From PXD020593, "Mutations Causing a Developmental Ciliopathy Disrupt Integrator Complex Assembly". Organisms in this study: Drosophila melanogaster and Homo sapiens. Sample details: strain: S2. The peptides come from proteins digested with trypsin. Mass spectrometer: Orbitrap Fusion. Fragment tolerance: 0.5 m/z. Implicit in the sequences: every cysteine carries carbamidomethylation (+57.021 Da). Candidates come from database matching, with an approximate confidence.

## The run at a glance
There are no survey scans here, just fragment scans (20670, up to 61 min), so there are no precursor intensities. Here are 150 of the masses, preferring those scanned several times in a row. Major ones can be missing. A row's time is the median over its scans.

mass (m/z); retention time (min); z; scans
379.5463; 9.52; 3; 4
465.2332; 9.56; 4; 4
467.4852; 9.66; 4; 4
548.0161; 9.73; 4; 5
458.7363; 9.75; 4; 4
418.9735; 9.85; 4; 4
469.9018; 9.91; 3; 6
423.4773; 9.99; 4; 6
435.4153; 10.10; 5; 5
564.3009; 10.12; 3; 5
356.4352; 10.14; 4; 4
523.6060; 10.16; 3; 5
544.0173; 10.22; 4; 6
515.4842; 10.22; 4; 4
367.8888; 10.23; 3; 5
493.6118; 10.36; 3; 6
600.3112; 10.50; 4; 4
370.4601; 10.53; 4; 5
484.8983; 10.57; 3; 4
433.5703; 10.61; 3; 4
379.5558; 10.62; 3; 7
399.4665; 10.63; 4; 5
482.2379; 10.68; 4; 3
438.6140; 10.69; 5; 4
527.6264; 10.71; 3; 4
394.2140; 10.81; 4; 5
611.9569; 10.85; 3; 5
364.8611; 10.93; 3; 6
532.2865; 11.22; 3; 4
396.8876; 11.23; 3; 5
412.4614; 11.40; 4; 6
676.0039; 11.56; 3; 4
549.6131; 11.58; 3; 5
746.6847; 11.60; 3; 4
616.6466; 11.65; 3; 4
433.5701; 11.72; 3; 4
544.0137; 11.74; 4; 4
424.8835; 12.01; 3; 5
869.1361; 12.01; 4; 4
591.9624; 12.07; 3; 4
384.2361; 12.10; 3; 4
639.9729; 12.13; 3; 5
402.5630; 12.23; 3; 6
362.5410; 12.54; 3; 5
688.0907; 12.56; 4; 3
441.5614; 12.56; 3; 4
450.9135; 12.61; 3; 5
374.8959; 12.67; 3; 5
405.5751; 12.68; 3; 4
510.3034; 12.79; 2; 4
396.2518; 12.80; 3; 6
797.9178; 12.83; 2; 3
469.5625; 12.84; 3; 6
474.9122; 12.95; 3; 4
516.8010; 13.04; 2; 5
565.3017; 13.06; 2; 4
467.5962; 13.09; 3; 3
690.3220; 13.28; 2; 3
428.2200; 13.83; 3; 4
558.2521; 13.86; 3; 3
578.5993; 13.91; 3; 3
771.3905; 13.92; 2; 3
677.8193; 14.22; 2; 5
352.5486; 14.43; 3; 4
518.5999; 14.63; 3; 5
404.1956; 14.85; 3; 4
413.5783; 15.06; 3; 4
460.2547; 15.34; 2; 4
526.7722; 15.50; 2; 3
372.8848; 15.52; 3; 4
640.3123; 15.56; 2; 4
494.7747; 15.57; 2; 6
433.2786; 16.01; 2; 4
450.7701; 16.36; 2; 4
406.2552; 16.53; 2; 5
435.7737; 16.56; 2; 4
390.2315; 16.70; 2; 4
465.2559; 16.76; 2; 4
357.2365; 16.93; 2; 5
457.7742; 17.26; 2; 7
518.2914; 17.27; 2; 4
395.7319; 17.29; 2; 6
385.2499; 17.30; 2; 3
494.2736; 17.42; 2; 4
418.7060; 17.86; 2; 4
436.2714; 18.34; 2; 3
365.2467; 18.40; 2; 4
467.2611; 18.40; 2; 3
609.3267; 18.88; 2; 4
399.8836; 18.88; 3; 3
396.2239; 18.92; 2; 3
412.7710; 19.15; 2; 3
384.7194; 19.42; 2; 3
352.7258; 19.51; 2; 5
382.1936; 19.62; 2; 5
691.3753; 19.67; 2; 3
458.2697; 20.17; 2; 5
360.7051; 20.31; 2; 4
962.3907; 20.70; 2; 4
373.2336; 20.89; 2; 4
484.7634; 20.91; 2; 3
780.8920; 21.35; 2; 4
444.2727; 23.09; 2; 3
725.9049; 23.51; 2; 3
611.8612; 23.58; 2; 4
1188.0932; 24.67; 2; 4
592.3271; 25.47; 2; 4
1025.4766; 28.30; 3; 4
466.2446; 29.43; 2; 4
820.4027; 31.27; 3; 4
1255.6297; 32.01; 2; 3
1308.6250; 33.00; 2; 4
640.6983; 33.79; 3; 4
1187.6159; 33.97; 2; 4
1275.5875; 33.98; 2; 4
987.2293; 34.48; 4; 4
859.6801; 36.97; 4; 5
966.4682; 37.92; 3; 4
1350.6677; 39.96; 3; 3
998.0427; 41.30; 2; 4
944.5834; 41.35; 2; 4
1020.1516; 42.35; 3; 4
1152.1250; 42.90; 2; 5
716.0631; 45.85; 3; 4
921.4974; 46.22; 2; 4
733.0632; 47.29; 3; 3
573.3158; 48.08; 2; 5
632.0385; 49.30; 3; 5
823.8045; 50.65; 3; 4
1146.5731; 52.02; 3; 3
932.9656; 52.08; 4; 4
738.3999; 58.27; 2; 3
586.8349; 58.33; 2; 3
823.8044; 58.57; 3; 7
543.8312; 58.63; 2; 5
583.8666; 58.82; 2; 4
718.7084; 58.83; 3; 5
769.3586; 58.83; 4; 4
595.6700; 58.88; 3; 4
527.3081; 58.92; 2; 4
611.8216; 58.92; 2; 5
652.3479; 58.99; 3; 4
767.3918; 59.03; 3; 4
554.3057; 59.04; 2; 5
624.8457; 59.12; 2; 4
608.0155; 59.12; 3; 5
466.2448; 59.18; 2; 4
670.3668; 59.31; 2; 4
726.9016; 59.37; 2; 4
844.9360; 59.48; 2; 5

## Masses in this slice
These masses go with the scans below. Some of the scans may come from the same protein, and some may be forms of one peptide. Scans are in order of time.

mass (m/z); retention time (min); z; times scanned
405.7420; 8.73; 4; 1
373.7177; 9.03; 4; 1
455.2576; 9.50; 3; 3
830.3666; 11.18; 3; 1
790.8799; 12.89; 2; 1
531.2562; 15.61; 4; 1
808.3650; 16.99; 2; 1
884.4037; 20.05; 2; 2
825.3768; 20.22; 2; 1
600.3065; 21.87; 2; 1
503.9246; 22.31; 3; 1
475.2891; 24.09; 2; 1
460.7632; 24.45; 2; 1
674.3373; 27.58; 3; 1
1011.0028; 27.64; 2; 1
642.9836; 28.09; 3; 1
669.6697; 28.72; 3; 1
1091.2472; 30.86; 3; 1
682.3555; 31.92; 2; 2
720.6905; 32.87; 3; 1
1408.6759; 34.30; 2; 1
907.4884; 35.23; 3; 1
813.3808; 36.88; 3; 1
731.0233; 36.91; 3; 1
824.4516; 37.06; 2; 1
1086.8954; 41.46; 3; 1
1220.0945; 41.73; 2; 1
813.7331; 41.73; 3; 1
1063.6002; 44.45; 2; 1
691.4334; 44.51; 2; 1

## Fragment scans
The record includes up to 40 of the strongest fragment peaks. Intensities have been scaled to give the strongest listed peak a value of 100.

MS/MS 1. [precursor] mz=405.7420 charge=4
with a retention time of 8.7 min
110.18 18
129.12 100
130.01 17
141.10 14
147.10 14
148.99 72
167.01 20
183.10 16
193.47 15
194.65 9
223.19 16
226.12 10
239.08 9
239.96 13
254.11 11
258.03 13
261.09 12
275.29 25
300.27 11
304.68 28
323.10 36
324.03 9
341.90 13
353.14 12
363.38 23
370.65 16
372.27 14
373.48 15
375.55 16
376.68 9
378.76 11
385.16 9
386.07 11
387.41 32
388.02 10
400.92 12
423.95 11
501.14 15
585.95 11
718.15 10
Ion assignments:
ion	m/z
y1 +K	147.10
y2 +K	275.29
y7(2+)	387.41
b8(2+)	423.95
y1-18	129.12
b10(2+) or y4-18	501.14
Shortlist:
1. KVKPPKPAPGTDEKK 0.90
Protein: U1 small nuclear ribonucleoprotein A (snf, P43332)

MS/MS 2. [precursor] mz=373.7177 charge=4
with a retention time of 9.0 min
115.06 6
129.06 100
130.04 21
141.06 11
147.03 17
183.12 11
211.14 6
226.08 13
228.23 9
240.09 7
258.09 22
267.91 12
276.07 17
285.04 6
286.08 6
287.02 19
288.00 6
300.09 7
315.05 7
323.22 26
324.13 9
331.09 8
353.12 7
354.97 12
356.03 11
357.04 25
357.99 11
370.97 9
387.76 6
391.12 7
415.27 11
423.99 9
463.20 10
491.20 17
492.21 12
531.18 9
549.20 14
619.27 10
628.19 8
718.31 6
Ion assignments:
ion	m/z
y1 +K	147.03
y2 +E	276.07
y3 +D	391.12
y4 +T	492.21
y5 +G	549.20
b2 +KV	228.23
b8(2+)	423.99
y1-18	129.06
y2-18	258.09
y5-18	531.18
y6-18	628.19
b2-17	211.14
Shortlist:
1. KVKPPKPAPGTDEK 0.99
Protein: U1 small nuclear ribonucleoprotein A (snf, P43332)

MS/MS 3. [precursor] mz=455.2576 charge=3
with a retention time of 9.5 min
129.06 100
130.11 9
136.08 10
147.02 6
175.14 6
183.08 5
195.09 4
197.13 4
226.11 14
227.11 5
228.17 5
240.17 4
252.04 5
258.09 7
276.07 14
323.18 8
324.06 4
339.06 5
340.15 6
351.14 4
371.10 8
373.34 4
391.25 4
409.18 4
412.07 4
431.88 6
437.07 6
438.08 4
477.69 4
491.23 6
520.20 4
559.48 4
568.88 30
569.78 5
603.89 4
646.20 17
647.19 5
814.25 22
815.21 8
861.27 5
Ion assignments:
ion	m/z
y1 +K	147.02
y2 +E	276.07
y6	646.20
y8 +PA	814.25
y10(2+) +PK	520.20
y11(2+) +P	568.88
y1-18	129.06
y2-18	258.09
y8+i	815.21
Shortlist:
1. VKPPKPAPGTDEK 0.99
Protein: U1 small nuclear ribonucleoprotein A (snf, P43332)

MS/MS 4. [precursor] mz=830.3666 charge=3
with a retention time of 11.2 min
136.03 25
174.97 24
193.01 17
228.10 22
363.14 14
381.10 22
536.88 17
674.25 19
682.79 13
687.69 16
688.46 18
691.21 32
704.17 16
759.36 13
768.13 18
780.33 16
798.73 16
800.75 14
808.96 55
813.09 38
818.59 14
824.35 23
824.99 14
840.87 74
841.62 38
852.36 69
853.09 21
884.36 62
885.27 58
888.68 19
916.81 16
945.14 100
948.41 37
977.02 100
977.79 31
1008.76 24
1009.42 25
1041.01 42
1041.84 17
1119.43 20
Ion assignments:
ion	m/z
y1 +R	174.97
y13(2+)	691.21
y18(2+)	840.87
y19(2+) +S	884.36
y20(2+) +Q	948.41
y21(2+) +G	977.02
y22(2+) +Q	1041.01
b3-18	228.10
b7-18	704.17
a4	381.10
a12	1009.42
p-18(3+)	824.35
immonium Y	136.03
Shortlist:
1. STGYQGQSGGGGAGGM(+15.99)YGASRPAQDR 0.90
Protein: RE24907p (Saf-B, Q8IGV1)

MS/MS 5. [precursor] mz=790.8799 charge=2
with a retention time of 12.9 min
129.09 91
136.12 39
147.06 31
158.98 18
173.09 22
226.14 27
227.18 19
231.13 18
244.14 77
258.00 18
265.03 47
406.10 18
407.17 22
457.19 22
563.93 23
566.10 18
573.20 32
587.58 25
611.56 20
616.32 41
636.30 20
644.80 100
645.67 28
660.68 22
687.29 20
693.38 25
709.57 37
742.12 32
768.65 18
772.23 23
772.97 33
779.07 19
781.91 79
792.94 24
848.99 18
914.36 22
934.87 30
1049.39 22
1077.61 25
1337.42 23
Ion assignments:
ion	m/z
y1 +K	147.06
y2 +P	244.14
y5 +PMT	573.20
y8 +GQR	914.36
y9 +Y	1077.61
y11(2+) +GP	616.32
y12(2+) +G	644.80
y13(2+) +E	709.57
b4	407.17
b12	1337.42
y1-18	129.09
y2-18	226.14
a2	265.03
p-18(2+)	781.91
Shortlist:
1. YEGGPYGQRPMTPK 0.99
Protein: RH13835p (Dmel\CG5746, Q8IGI0)

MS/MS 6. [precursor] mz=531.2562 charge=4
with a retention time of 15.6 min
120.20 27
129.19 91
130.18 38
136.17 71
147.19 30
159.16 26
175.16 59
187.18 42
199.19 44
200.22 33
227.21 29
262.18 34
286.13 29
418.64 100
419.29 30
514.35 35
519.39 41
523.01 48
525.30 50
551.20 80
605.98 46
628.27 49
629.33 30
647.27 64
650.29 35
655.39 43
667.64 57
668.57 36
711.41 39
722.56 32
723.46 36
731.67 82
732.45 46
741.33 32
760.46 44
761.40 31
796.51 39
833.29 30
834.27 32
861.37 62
Ion assignments:
ion	m/z
y1 +R	175.16
y2 +S	262.18
y4 +CE	551.20
y5 +V	650.29
b5	628.27
b6 +L	741.33
b10(2+)	605.98
b11(2+) +V	655.39
y8(2+) or b4	514.35
immonium Y	136.17
Shortlist:
1. MRPENLPEKDVYVCESR 0.99
Protein: FI03643p (polybromo-RA, B7FNJ0)

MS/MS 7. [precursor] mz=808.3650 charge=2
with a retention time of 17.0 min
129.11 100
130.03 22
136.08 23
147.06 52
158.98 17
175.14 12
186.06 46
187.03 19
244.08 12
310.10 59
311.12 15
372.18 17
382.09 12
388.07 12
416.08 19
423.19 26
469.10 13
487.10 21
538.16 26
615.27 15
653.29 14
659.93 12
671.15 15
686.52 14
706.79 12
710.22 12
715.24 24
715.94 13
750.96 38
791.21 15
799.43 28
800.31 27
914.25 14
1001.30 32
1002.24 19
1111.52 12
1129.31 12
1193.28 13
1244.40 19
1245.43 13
Ion assignments:
ion	m/z
y1 +K	147.06
y2 +Y	310.10
y3 +I	423.19
y4 +D	538.16
y5 +D	653.29
y6 +F	800.31
y7 +N	914.25
y8 +S	1001.30
y9 +Q	1129.31
y10 +D	1244.40
y12(2+) +GK	715.24
y13(2+) +A	750.96
b2 +DA	187.03
b3 +G	244.08
b4 +K	372.18
b5 +D	487.10
b6 +Q	615.27
b11	1193.28
y1-18	129.11
y9-18	1111.52
b5-18	469.10
a2	158.98
p-18(2+)	799.43
immonium Y	136.08
y8+i	1002.24
y10+i	1245.43
Shortlist:
1. DAGKDQSNFDDIYK 0.99
Protein: DNA-directed RNA polymerases I and III subunit RPAC1 (Polr1C, Q9VMX3)

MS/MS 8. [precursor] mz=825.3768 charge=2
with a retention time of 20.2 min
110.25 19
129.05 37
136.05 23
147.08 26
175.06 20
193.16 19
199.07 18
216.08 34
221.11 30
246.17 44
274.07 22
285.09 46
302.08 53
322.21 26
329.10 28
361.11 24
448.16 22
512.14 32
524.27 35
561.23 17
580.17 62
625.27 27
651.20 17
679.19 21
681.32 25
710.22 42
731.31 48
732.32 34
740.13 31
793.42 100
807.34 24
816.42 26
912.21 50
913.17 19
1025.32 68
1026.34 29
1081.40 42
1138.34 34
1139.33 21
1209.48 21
Ion assignments:
ion	m/z
y1 +R	175.06
y2 +F	322.21
y4 +EE	580.17
y5 +C	740.13
y7 +GD	912.21
y8 +L	1025.32
y9 +I	1138.34
b2 +HM(+15.99)	285.09
b4 +NL	512.14
b5 +I	625.27
p-18(2+)	816.42
y7+i	913.17
y8+i	1026.34
y9+i	1139.33
Shortlist:
1. HM(+15.99)NLILGDCEEFR 0.99
Protein: Small nuclear ribonucleoprotein-associated protein B (SmB, Q05856)

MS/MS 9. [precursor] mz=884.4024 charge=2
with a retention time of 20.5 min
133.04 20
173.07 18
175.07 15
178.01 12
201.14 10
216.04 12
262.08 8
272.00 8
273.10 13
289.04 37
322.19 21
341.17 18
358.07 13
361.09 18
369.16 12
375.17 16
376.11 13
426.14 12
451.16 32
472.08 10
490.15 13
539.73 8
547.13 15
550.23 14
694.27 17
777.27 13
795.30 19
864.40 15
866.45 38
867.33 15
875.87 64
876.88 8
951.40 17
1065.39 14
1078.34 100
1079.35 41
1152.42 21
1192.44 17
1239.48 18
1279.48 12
Ion assignments:
ion	m/z
y1 +R	175.07
y2 +S	262.08
y3 +I	375.17
y4 +D	490.15
y5 +G	547.13
y6 +F	694.27
y7 +T	795.30
y8 +A	866.45
y10 +PD	1078.34
y10(2+)	539.73
y11 +N	1192.44
y12 +S	1279.48
b2 +SI	201.14
b3 +C	361.09
y3-17	358.07
y7-18	777.27
b4-17	472.08
a2	173.07
y8+i	867.33
y10+i	1079.35
Shortlist:
1. SICQSNPDATFGDISR 0.99
Protein: FI03643p (polybromo-RA, B7FNJ0)

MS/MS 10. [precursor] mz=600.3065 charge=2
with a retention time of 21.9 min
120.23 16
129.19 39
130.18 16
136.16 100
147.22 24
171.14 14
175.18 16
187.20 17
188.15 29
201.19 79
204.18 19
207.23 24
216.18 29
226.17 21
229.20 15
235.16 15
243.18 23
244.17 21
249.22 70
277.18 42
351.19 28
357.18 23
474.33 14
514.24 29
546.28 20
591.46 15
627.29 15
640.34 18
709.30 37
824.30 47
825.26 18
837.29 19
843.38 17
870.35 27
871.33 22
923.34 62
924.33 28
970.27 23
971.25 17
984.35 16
Ion assignments:
ion	m/z
y1 +R	175.18
y5	546.28
y6 +Y	709.30
y7 +D	824.30
y8 +V	923.34
b2 +YL	277.18
a2	249.22
p-18(2+)	591.46
y7+i	825.26
y8+i	924.33
Shortlist:
1. YLVDYSLGNR 0.99
Protein: FI03643p (polybromo-RA, B7FNJ0)

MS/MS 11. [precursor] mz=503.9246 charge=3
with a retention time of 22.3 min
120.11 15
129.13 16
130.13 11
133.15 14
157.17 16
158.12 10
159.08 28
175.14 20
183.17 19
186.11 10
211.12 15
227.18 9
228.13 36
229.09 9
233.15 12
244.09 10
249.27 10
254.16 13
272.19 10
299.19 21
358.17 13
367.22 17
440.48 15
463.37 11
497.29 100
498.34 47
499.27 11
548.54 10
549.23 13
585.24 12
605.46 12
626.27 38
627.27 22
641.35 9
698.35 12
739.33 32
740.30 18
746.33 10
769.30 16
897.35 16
Ion assignments:
ion	m/z
y1 +R	175.14
y4 +CHL	585.24
y5 +L	698.35
y6 +A	769.30
y7 +Q	897.35
y9(2+) +VV	548.54
y10(2+) +N	605.46
b2 +DQ	244.09
b9(2+)	463.37
Shortlist:
1. DQGNVVQALCHLR 0.99
Protein: FI03643p (polybromo-RA, B7FNJ0)

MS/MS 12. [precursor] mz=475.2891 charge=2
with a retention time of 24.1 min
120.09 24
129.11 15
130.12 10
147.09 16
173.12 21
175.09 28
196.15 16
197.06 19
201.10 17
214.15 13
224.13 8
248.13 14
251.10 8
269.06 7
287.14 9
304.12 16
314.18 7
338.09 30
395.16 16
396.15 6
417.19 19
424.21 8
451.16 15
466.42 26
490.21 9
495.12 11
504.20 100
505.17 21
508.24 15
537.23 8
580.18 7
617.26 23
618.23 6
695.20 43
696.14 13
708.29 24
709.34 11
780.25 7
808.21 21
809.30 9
Ion assignments:
ion	m/z
y1 +K	147.09
y2 +T	248.13
y3 +F	395.16
y4 +I	508.24
y6 +SL	708.29
y1-18	129.11
y4-18	490.21
b2-18	224.13
b4-18	424.21
b5-18	537.23
a2	214.15
p-18(2+)	466.42
immonium F	120.09
y6+i	709.34
Shortlist:
1. QLSLIFTK 0.99
Protein: FI03643p (polybromo-RA, B7FNJ0)

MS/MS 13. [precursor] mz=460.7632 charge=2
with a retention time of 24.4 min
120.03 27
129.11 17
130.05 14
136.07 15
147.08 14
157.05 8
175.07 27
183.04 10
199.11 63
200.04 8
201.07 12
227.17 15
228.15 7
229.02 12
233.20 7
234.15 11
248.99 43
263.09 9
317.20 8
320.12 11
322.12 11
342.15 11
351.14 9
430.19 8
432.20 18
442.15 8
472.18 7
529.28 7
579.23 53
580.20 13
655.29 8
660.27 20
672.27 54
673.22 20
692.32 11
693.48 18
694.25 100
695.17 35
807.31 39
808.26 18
Ion assignments:
ion	m/z
y1 +R	175.07
y4 +GLS	432.20
y5 +F	579.23
y6 +D	694.25
y7 +L	807.31
b2 +IL	227.17
b3 +D	342.15
y1-18	157.05
b4-17	472.18
b5-17	529.28
a2	199.11
immonium F	120.03
y5+i	580.20
y6+i	695.17
y7+i	808.26
Shortlist:
1. ILDFGLSR 0.99
Protein: Putative mitogen-activated protein kinase 14C (p38c, P83100)

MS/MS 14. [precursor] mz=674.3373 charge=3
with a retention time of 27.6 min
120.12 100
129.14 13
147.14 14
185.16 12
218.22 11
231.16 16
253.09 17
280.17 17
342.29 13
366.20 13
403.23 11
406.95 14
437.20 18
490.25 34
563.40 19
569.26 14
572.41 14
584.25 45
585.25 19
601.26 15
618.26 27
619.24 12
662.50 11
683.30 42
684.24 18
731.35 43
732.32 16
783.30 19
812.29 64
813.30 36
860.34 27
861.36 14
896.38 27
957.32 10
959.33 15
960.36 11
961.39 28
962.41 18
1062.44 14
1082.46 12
Ion assignments:
ion	m/z
y1 +K	147.14
y2 +A	218.22
y4 +NA	403.23
y5 +S	490.25
y6 +Q	618.26
y7 +L	731.35
y8 +E	860.34
y9 +T	961.39
y10 +T	1062.44
b2 +HD	253.09
b4 +IA	437.20
b5 +F	584.25
b6 +V	683.30
b6(2+)	342.29
b7 +E	812.29
b7(2+)	406.95
b8 +F	959.33
y1-18	129.14
y6-17	601.26
b10-18(2+)	572.41
b3 or y7(2+)	366.20
immonium F	120.12
b5+i	585.25
y6+i	619.24
b6+i	684.24
y7+i	732.32
b7+i	813.30
y8+i	861.36
b8+i	960.36
y9+i	962.41
Shortlist:
1. HDIAFVEFTTELQSNAAK 0.99
Protein: U1 small nuclear ribonucleoprotein A (snf, P43332)

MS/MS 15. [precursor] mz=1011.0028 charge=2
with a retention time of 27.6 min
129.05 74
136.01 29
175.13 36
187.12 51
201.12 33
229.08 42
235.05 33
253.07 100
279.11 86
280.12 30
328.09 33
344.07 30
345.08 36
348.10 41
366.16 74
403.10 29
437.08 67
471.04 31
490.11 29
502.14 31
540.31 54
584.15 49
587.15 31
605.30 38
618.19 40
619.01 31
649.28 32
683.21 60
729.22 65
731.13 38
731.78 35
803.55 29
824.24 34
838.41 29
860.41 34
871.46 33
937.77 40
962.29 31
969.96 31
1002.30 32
The same neutral mass as scan 14, at another charge and at about the same time. Recurring here: that scan's b4, b5, b6, y4, y5, y6, y7 and y8.
Ion assignments:
ion	m/z
y4	403.10
y5 +S	490.11
y6 +Q	618.19
y7 +L	731.13
y8 +E	860.41
y11(2+) +FTT	605.30
b2 +HD	253.07
b3 +I	366.16
b4 +A	437.08
b5 +F	584.15
b6 +V	683.21
y1-18	129.05
b2-18	235.05
b3-18	348.10
p-18(2+)	1002.30
Shortlist:
1. HDIAFVEFTTELQSNAAK 0.99
Protein: U1 small nuclear ribonucleoprotein A (snf, P43332)

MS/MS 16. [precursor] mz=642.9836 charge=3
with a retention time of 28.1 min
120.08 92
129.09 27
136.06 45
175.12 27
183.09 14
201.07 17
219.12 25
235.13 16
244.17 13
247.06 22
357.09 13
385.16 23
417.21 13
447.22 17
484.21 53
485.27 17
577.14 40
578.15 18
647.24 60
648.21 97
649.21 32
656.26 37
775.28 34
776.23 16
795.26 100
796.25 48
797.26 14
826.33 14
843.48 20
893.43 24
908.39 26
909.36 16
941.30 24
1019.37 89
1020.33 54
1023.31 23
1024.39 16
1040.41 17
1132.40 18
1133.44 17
Ion assignments:
ion	m/z
y1 +R	175.12
y3 +LE	417.21
y4 +C	577.14
y5 +A	648.21
y6 +F	795.26
y7 +I	908.39
y8 +D	1023.31
b3 +RLD	385.16
b4 +V	484.21
b5 +Y	647.24
b6 +Q	775.28
b8 +ED	1019.37
b9 +I	1132.40
a1	129.09
a3	357.09
immonium F	120.08
immonium Y	136.06
b4+i	485.27
y4+i	578.15
y5+i	649.21
b6+i	776.23
y6+i	796.25
y7+i	909.36
b8+i	1020.33
y8+i	1024.39
Shortlist:
1. RLDVYQEDIFACLER 0.99
Protein: FI03643p (polybromo-RA, B7FNJ0)

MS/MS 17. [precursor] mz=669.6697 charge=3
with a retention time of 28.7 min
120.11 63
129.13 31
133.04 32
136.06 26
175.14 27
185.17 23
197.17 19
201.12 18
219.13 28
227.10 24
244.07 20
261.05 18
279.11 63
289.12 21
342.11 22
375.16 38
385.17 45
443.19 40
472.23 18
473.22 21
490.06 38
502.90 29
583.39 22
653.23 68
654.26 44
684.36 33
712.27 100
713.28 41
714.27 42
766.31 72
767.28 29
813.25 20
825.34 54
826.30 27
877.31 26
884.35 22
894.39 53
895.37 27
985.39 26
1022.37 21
Ion assignments:
ion	m/z
y1 +R	175.14
y3 +SI	375.16
y4 +D	490.06
y5 +Y	653.23
y6 +L	766.31
y7 +Q	894.39
y8 +Q	1022.37
b3 +RLD	385.17
b6 +PTE	712.27
b7 +L	825.34
b8 +C	985.39
y4-18	472.23
y4-17	473.22
y7-17	877.31
y8-18(2+)	502.90
a1	129.13
immonium Y	136.06
b6+i	713.28
y6+i	767.28
b7+i	826.30
y7+i	895.37
Shortlist:
1. RLDPTELCQQLYDSIR 0.99
Protein: FI03643p (polybromo-RA, B7FNJ0)

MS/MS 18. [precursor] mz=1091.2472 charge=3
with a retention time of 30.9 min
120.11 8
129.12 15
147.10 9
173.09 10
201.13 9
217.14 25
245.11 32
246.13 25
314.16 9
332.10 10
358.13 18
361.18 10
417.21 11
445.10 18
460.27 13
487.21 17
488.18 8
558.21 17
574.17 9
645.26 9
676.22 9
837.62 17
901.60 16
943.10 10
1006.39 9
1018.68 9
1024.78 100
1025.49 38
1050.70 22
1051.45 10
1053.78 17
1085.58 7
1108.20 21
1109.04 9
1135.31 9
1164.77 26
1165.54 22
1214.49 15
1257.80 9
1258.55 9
Ion assignments:
ion	m/z
y1 +K	147.10
y2 +V	246.13
y3 +D	361.18
y4 +V	460.27
y6 +TD	676.22
y9 +NTD	1006.39
y15(2+)	837.62
y16(2+) +K	901.60
y19(2+) +AQV	1050.70
y20(2+) +D	1108.20
y21(2+) +I	1164.77
y22(2+) +V	1214.49
y23(2+) +S	1257.80
y28(3+)	1024.78
y29(3+) +S	1053.78
b2 +IS	201.13
b4 +PF	445.10
y1-18	129.12
a2	173.09
a4	417.21
b5 or y5-17	558.21
p-18(3+)	1085.58
immonium F	120.11
Shortlist:
1. ISPFLEASVIDAQVKPTLDKLNTDTDVDVK 0.99
Protein: Serine/threonine-protein phosphatase PP2A 65 kDa regulatory subunit (Pp2A-29B, P36179)

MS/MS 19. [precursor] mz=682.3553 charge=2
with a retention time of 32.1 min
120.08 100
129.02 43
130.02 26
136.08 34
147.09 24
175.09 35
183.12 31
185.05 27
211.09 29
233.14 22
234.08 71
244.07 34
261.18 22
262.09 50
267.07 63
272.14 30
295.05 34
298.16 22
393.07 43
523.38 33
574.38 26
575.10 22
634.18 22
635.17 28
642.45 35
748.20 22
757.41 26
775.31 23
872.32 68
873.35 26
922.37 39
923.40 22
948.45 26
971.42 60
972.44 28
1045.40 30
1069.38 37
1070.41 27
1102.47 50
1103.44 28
Ion assignments:
ion	m/z
y1 +R	175.09
y5	642.45
y6 +D	757.41
y7 +D	872.32
y8 +V	971.42
y9 +M	1102.47
b2 +NF	262.09
b3 +M	393.07
b8	948.45
b2-18	244.07
a2	234.08
immonium F	120.08
y7+i	873.35
y8+i	972.44
y9+i	1103.44
Shortlist:
1. NFMVDDILQIR 0.99
Protein: FI03643p (polybromo-RA, B7FNJ0)

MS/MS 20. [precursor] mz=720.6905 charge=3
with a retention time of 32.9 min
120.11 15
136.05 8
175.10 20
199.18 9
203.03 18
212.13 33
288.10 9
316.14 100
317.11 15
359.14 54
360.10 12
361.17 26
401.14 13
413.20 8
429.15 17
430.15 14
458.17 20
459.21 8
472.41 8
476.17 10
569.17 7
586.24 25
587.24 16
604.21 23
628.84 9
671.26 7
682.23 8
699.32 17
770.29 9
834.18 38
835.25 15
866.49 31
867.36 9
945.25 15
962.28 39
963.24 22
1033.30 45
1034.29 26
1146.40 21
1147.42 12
Ion assignments:
ion	m/z
y1 +R	175.10
y3 +SV	361.17
y4 +D	476.17
y5 +Q	604.21
y7 +DD	834.18
y8 +Q	962.28
y9 +A	1033.30
y10 +L	1146.40
y15(2+)	866.49
b2 +SD	203.03
b3 +L	316.14
b4 +I	429.15
y4-18	458.17
y5-18	586.24
y8-17	945.25
y11-18(2+)	628.84
a3	288.10
a4	401.14
b7-17 or b14-18(2+)	770.29
immonium F	120.11
y7+i	835.25
y8+i	963.24
y9+i	1034.29
y10+i	1147.42
Shortlist:
1. SDLIPNFVQLAQDDQDSVR 0.99
Protein: Serine/threonine-protein phosphatase PP2A 65 kDa regulatory subunit (Pp2A-29B, P36179)

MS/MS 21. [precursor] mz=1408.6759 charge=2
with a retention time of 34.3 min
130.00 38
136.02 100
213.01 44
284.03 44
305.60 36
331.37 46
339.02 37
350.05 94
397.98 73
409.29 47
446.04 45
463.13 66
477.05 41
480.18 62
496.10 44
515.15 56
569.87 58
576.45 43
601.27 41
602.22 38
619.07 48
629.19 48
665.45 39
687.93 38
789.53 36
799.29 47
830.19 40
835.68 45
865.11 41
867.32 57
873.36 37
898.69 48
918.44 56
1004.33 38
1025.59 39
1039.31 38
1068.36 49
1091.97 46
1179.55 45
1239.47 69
Ion assignments:
ion	m/z
y3 +YVK	409.29
y4 +A	480.18
y9	1068.36
b3 +DAY	350.05
b4 +L	463.13
immonium Y	136.02
Shortlist:
1. DAYLLQNCFSPGVIGIDENETAYVK 0.90
Protein: DNA-directed RNA polymerases I and III subunit RPAC1 (Polr1C, Q9VMX3)

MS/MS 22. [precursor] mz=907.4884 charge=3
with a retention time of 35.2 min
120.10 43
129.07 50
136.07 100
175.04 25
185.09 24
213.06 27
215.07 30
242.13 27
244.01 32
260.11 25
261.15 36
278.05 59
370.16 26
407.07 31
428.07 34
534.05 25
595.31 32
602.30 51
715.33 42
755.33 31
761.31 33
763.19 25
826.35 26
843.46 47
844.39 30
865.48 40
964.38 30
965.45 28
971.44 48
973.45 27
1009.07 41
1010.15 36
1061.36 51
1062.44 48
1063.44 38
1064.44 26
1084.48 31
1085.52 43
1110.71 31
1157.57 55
Ion assignments:
ion	m/z
y2 +LK	260.11
y5 +TLQ	602.30
y6 +L	715.33
y7 +Q	843.46
y8 +Q	971.44
y9 +L	1084.48
y20(2+)	1157.57
b2 +YN	278.05
b3 +E	407.07
b19(2+)	1110.71
y1-18	129.07
y2-18	242.13
y3-18	370.16
y7-17	826.35
immonium Y	136.07
y7+i	844.39
Shortlist:
1. YNEPDSQIYKDALVLQQLTLQLK 0.90
Protein: FI03643p (polybromo-RA, B7FNJ0)

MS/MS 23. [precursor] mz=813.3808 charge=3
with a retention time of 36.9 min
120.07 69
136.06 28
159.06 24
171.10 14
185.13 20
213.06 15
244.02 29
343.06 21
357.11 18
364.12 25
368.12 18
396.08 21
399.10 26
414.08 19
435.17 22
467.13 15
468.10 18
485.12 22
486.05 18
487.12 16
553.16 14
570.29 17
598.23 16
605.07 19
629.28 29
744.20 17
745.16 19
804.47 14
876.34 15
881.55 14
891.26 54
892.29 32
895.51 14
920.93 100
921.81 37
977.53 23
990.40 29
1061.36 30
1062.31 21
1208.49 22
Ion assignments:
ion	m/z
y3 +GCK	364.12
y4 +A	435.17
y6 +GH	629.28
y7 +D	744.20
y8 +F	891.26
y9 +V	990.40
y10 +A	1061.36
y11 +F	1208.49
y11(2+)	605.07
y16(2+)	920.93
y17(2+) +L	977.53
b5	414.08
b6 +A	485.12
b7 +L	598.23
b5-18	396.08
b6-18	467.13
a7	570.29
immonium F	120.07
immonium W	159.06
y8+i	892.29
y10+i	1062.31
Shortlist:
1. AGLGDALPDWSFFAVFDGHAGCK 0.99
Protein: Alphabet, isoform E (alph, Q961C5)

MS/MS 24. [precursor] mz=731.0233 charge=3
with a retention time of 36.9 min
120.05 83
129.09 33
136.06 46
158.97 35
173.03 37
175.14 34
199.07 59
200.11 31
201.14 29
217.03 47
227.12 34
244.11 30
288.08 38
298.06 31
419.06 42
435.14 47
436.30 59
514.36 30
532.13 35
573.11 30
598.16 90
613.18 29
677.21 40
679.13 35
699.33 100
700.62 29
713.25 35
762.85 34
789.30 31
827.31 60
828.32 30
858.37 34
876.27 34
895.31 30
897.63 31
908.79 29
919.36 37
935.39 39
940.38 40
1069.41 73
Ion assignments:
ion	m/z
y1 +R	175.14
y2 +I	288.08
y3 +F	435.14
y4 +Y	598.16
y5 +T	699.33
y6 +Q	827.31
y7 +L	940.38
y8 +E	1069.41
b2 +TD	217.03
b4 +SD	419.06
b5 +I	532.13
b6 +F	679.13
immonium F	120.05
immonium Y	136.06
y6+i	828.32
Shortlist:
1. TDSDIFQDSIELQTYFIR 0.99
Protein: FI03643p (polybromo-RA, B7FNJ0)

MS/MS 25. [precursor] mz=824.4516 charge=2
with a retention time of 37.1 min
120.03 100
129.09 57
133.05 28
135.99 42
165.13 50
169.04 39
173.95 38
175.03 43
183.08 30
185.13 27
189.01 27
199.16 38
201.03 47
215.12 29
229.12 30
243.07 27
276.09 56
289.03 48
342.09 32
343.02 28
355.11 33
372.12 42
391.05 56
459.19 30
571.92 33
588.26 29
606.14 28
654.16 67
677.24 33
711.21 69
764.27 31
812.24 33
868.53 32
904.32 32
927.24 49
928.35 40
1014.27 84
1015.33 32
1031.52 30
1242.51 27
Ion assignments:
ion	m/z
y6	677.24
y9 +QLL	1031.52
b2 +FQ	276.09
b3 +D	391.05
y1-18	129.09
Shortlist:
1. FQDLLQLLSQVESK 0.90
Protein: Rough deal (rod, Q9V9W7)

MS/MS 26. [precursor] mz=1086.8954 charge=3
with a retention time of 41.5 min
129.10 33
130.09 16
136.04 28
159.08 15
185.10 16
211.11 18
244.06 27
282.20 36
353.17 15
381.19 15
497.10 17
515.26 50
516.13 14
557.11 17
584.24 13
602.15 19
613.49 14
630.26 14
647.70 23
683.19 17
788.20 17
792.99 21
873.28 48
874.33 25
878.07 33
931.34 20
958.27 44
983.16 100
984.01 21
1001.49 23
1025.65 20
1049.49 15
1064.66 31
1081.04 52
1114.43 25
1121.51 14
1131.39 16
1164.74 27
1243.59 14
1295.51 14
Ion assignments:
ion	m/z
y5	630.26
y7 +NE	873.28
y8 +K	1001.49
y10 +EL	1243.59
y13(2+) +LID	792.99
y15(2+) +AV	878.07
y17(2+) +PI	983.16
y18(2+) +Y	1064.66
y20(2+) +SL	1164.74
y25(3+)	958.27
y27(3+) +SD	1025.65
y28(3+) +A	1049.49
b2 +(+42.01)-AA	185.10
b6	602.15
b9 +VDD	931.34
b11 +SL	1131.39
b12(2+) +Y	647.70
b6-18	584.24
b7-18	683.19
a3	244.06
y4 or b5	515.26
b15(2+) or a8	788.20
y9 or b11-17	1114.43
p-18(3+)	1081.04
immonium Y	136.04
y7+i	874.33
Shortlist:
1. (+42.01)-AASDKSVDDSLYPIAVLIDELKNEDVQLR 0.99
Protein: Serine/threonine-protein phosphatase PP2A 65 kDa regulatory subunit (Pp2A-29B, P36179)

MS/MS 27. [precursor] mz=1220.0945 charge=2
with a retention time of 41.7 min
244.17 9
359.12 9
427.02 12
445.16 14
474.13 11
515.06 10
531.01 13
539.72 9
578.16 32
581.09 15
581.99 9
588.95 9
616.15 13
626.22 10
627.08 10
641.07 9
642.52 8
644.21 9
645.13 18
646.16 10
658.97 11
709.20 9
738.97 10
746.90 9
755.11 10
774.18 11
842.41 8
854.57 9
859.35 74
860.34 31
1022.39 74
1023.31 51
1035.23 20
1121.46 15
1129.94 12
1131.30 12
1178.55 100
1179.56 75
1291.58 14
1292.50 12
Ion assignments:
ion	m/z
y5	578.16
y8 +PAI	859.35
y9 +Y	1022.39
y10 +V	1121.46
y11 +G	1178.55
y12 +I	1291.58
b3 +NDE	359.12
b4 +D	474.13
b5 +G	531.01
b6 +L	644.21
b9 +EFD	1035.23
y8-17	842.41
b6-18	626.22
b6-17	627.08
b7-18	755.11
b10-17	1131.30
a6	616.15
y8+i	860.34
y9+i	1023.31
y11+i	1179.56
y12+i	1292.50
Shortlist:
1. NDEDGLEFDLIGVYPAIANAFR 0.99
Protein: DNA-directed RNA polymerases I and III subunit RPAC1 (Polr1C, Q9VMX3)

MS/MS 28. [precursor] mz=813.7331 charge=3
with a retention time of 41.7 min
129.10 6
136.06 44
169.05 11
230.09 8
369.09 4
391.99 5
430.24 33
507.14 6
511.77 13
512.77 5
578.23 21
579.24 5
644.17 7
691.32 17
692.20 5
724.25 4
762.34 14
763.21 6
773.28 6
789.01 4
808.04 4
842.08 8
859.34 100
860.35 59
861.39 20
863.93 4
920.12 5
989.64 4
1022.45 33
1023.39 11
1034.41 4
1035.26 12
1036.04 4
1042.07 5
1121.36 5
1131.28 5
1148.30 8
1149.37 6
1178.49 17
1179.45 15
Same neutral mass as scan 27, in a different charge state and at about the same time. The peaks in common include that scan's b6, b9, y5, y8, y9 and y11.
Ion assignments:
ion	m/z
y4	507.14
y5 +A	578.23
y6 +I	691.32
y7 +A	762.34
y8 +P	859.34
y8(2+)	430.24
y9 +Y	1022.45
y9(2+)	511.77
y11 +GV	1178.49
b2 +ND	230.09
b6	644.17
b7 +E	773.28
b9 +FD	1035.26
b10 +L	1148.30
b10-17	1131.28
immonium Y	136.06
y5+i	579.24
y6+i	692.20
y7+i	763.21
y8+i	860.35
y9+i	1023.39
b10+i	1149.37
y11+i	1179.45
Shortlist:
1. NDEDGLEFDLIGVYPAIANAFR 0.99
Protein: DNA-directed RNA polymerases I and III subunit RPAC1 (Polr1C, Q9VMX3)

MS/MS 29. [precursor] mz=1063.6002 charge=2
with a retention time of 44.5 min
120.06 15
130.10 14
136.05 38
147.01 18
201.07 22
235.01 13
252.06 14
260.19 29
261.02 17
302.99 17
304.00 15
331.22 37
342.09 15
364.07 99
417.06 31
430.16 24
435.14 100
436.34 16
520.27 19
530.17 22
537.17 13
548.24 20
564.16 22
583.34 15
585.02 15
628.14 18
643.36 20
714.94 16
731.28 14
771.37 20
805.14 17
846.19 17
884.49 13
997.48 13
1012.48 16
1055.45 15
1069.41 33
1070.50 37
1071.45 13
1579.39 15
Ion assignments:
ion	m/z
y1 +K	147.01
y2 +L	260.19
y3 +A	331.22
y4 +V	430.16
y7 +LDI	771.37
y8 +I	884.49
y9 +Q	1012.48
y10 +G	1069.41
b2 +SL	201.07
b3 +Y	364.07
b4 +A	435.14
b5 +I	548.24
b4-18	417.06
b5-18	530.17
a5	520.27
p-17(2+)	1055.45
immonium F	120.06
immonium Y	136.05
b4+i	436.34
Shortlist:
1. SLYAIFSQFGQILDIVALK 0.99
Protein: U1 small nuclear ribonucleoprotein A (snf, P43332)

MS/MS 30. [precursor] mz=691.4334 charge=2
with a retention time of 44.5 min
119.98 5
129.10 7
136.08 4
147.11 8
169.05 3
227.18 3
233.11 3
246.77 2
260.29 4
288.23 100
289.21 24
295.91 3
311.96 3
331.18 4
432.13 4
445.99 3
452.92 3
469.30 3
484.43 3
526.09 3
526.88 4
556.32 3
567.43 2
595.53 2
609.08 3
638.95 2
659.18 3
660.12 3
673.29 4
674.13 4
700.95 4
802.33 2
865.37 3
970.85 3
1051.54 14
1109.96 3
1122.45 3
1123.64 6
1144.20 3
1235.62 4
Ion assignments: none
Shortlist: not identified

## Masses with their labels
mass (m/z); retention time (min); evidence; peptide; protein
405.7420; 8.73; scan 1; KVKPPKPAPGTDEKK; snf
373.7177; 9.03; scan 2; KVKPPKPAPGTDEK; snf
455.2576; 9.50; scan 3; VKPPKPAPGTDEK; snf
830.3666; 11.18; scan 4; STGYQGQSGGGGAGGM(+15.99)YGASRPAQDR; Saf-B
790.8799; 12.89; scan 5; YEGGPYGQRPMTPK; RH13835p (Q8IGI0)
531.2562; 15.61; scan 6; MRPENLPEKDVYVCESR; polybromo-RA
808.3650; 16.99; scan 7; DAGKDQSNFDDIYK; Polr1C
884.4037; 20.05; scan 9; SICQSNPDATFGDISR; polybromo-RA
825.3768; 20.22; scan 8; HM(+15.99)NLILGDCEEFR; SmB
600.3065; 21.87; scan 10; YLVDYSLGNR; polybromo-RA
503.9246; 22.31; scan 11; DQGNVVQALCHLR; polybromo-RA
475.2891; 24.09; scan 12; QLSLIFTK; polybromo-RA
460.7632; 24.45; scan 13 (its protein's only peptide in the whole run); ILDFGLSR; p38c (rests on one peptide)
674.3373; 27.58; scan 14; HDIAFVEFTTELQSNAAK; snf
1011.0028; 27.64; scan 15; HDIAFVEFTTELQSNAAK; snf
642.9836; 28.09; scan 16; RLDVYQEDIFACLER; polybromo-RA
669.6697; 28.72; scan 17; RLDPTELCQQLYDSIR; polybromo-RA
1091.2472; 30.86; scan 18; ISPFLEASVIDAQVKPTLDKLNTDTDVDVK; Pp2A-29B
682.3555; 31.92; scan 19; NFMVDDILQIR; polybromo-RA
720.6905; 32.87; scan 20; SDLIPNFVQLAQDDQDSVR; Pp2A-29B
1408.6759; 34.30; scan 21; DAYLLQNCFSPGVIGIDENETAYVK; Polr1C
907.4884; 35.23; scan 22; YNEPDSQIYKDALVLQQLTLQLK; polybromo-RA
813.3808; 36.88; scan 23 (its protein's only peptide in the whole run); AGLGDALPDWSFFAVFDGHAGCK; alph (rests on one peptide)
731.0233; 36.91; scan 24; TDSDIFQDSIELQTYFIR; polybromo-RA
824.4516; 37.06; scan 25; FQDLLQLLSQVESK; rod
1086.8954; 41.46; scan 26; (+42.01)-AASDKSVDDSLYPIAVLIDELKNEDVQLR; Pp2A-29B
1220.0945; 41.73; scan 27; NDEDGLEFDLIGVYPAIANAFR; Polr1C
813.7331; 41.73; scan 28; NDEDGLEFDLIGVYPAIANAFR; Polr1C
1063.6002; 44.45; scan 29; SLYAIFSQFGQILDIVALK; snf
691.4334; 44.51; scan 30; no label; -

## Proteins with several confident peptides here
- Scans 1, 2, 3, 14, 15 and 29: 5 peptides of U1 small nuclear ribonucleoprotein A (snf, P43332). These scans cover residues 26-44, 104-118 and 178-195 of its 216 residues.
- Scans 6, 9, 10, 11, 12, 16, 17, 19, 22 and 24: 10 peptides of FI03643p (polybromo-RA, B7FNJ0). These scans cover residues 71-86, 548-557, 689-696, 748-770, 847-861, 868-885, 1037-1053, 1359-1374 and 1653-1676 of its 1680 residues.
- Scans 7, 21, 27 and 28: 3 peptides of DNA-directed RNA polymerases I and III subunit RPAC1 (Polr1C, Q9VMX3). These scans cover residues 48-69, 144-157 and 242-266 of its 333 residues.
- Scans 18, 20 and 26: 3 peptides of Serine/threonine-protein phosphatase PP2A 65 kDa regulatory subunit (Pp2A-29B, P36179). These scans cover residues 2-30, 205-223 and 549-578 of its 591 residues.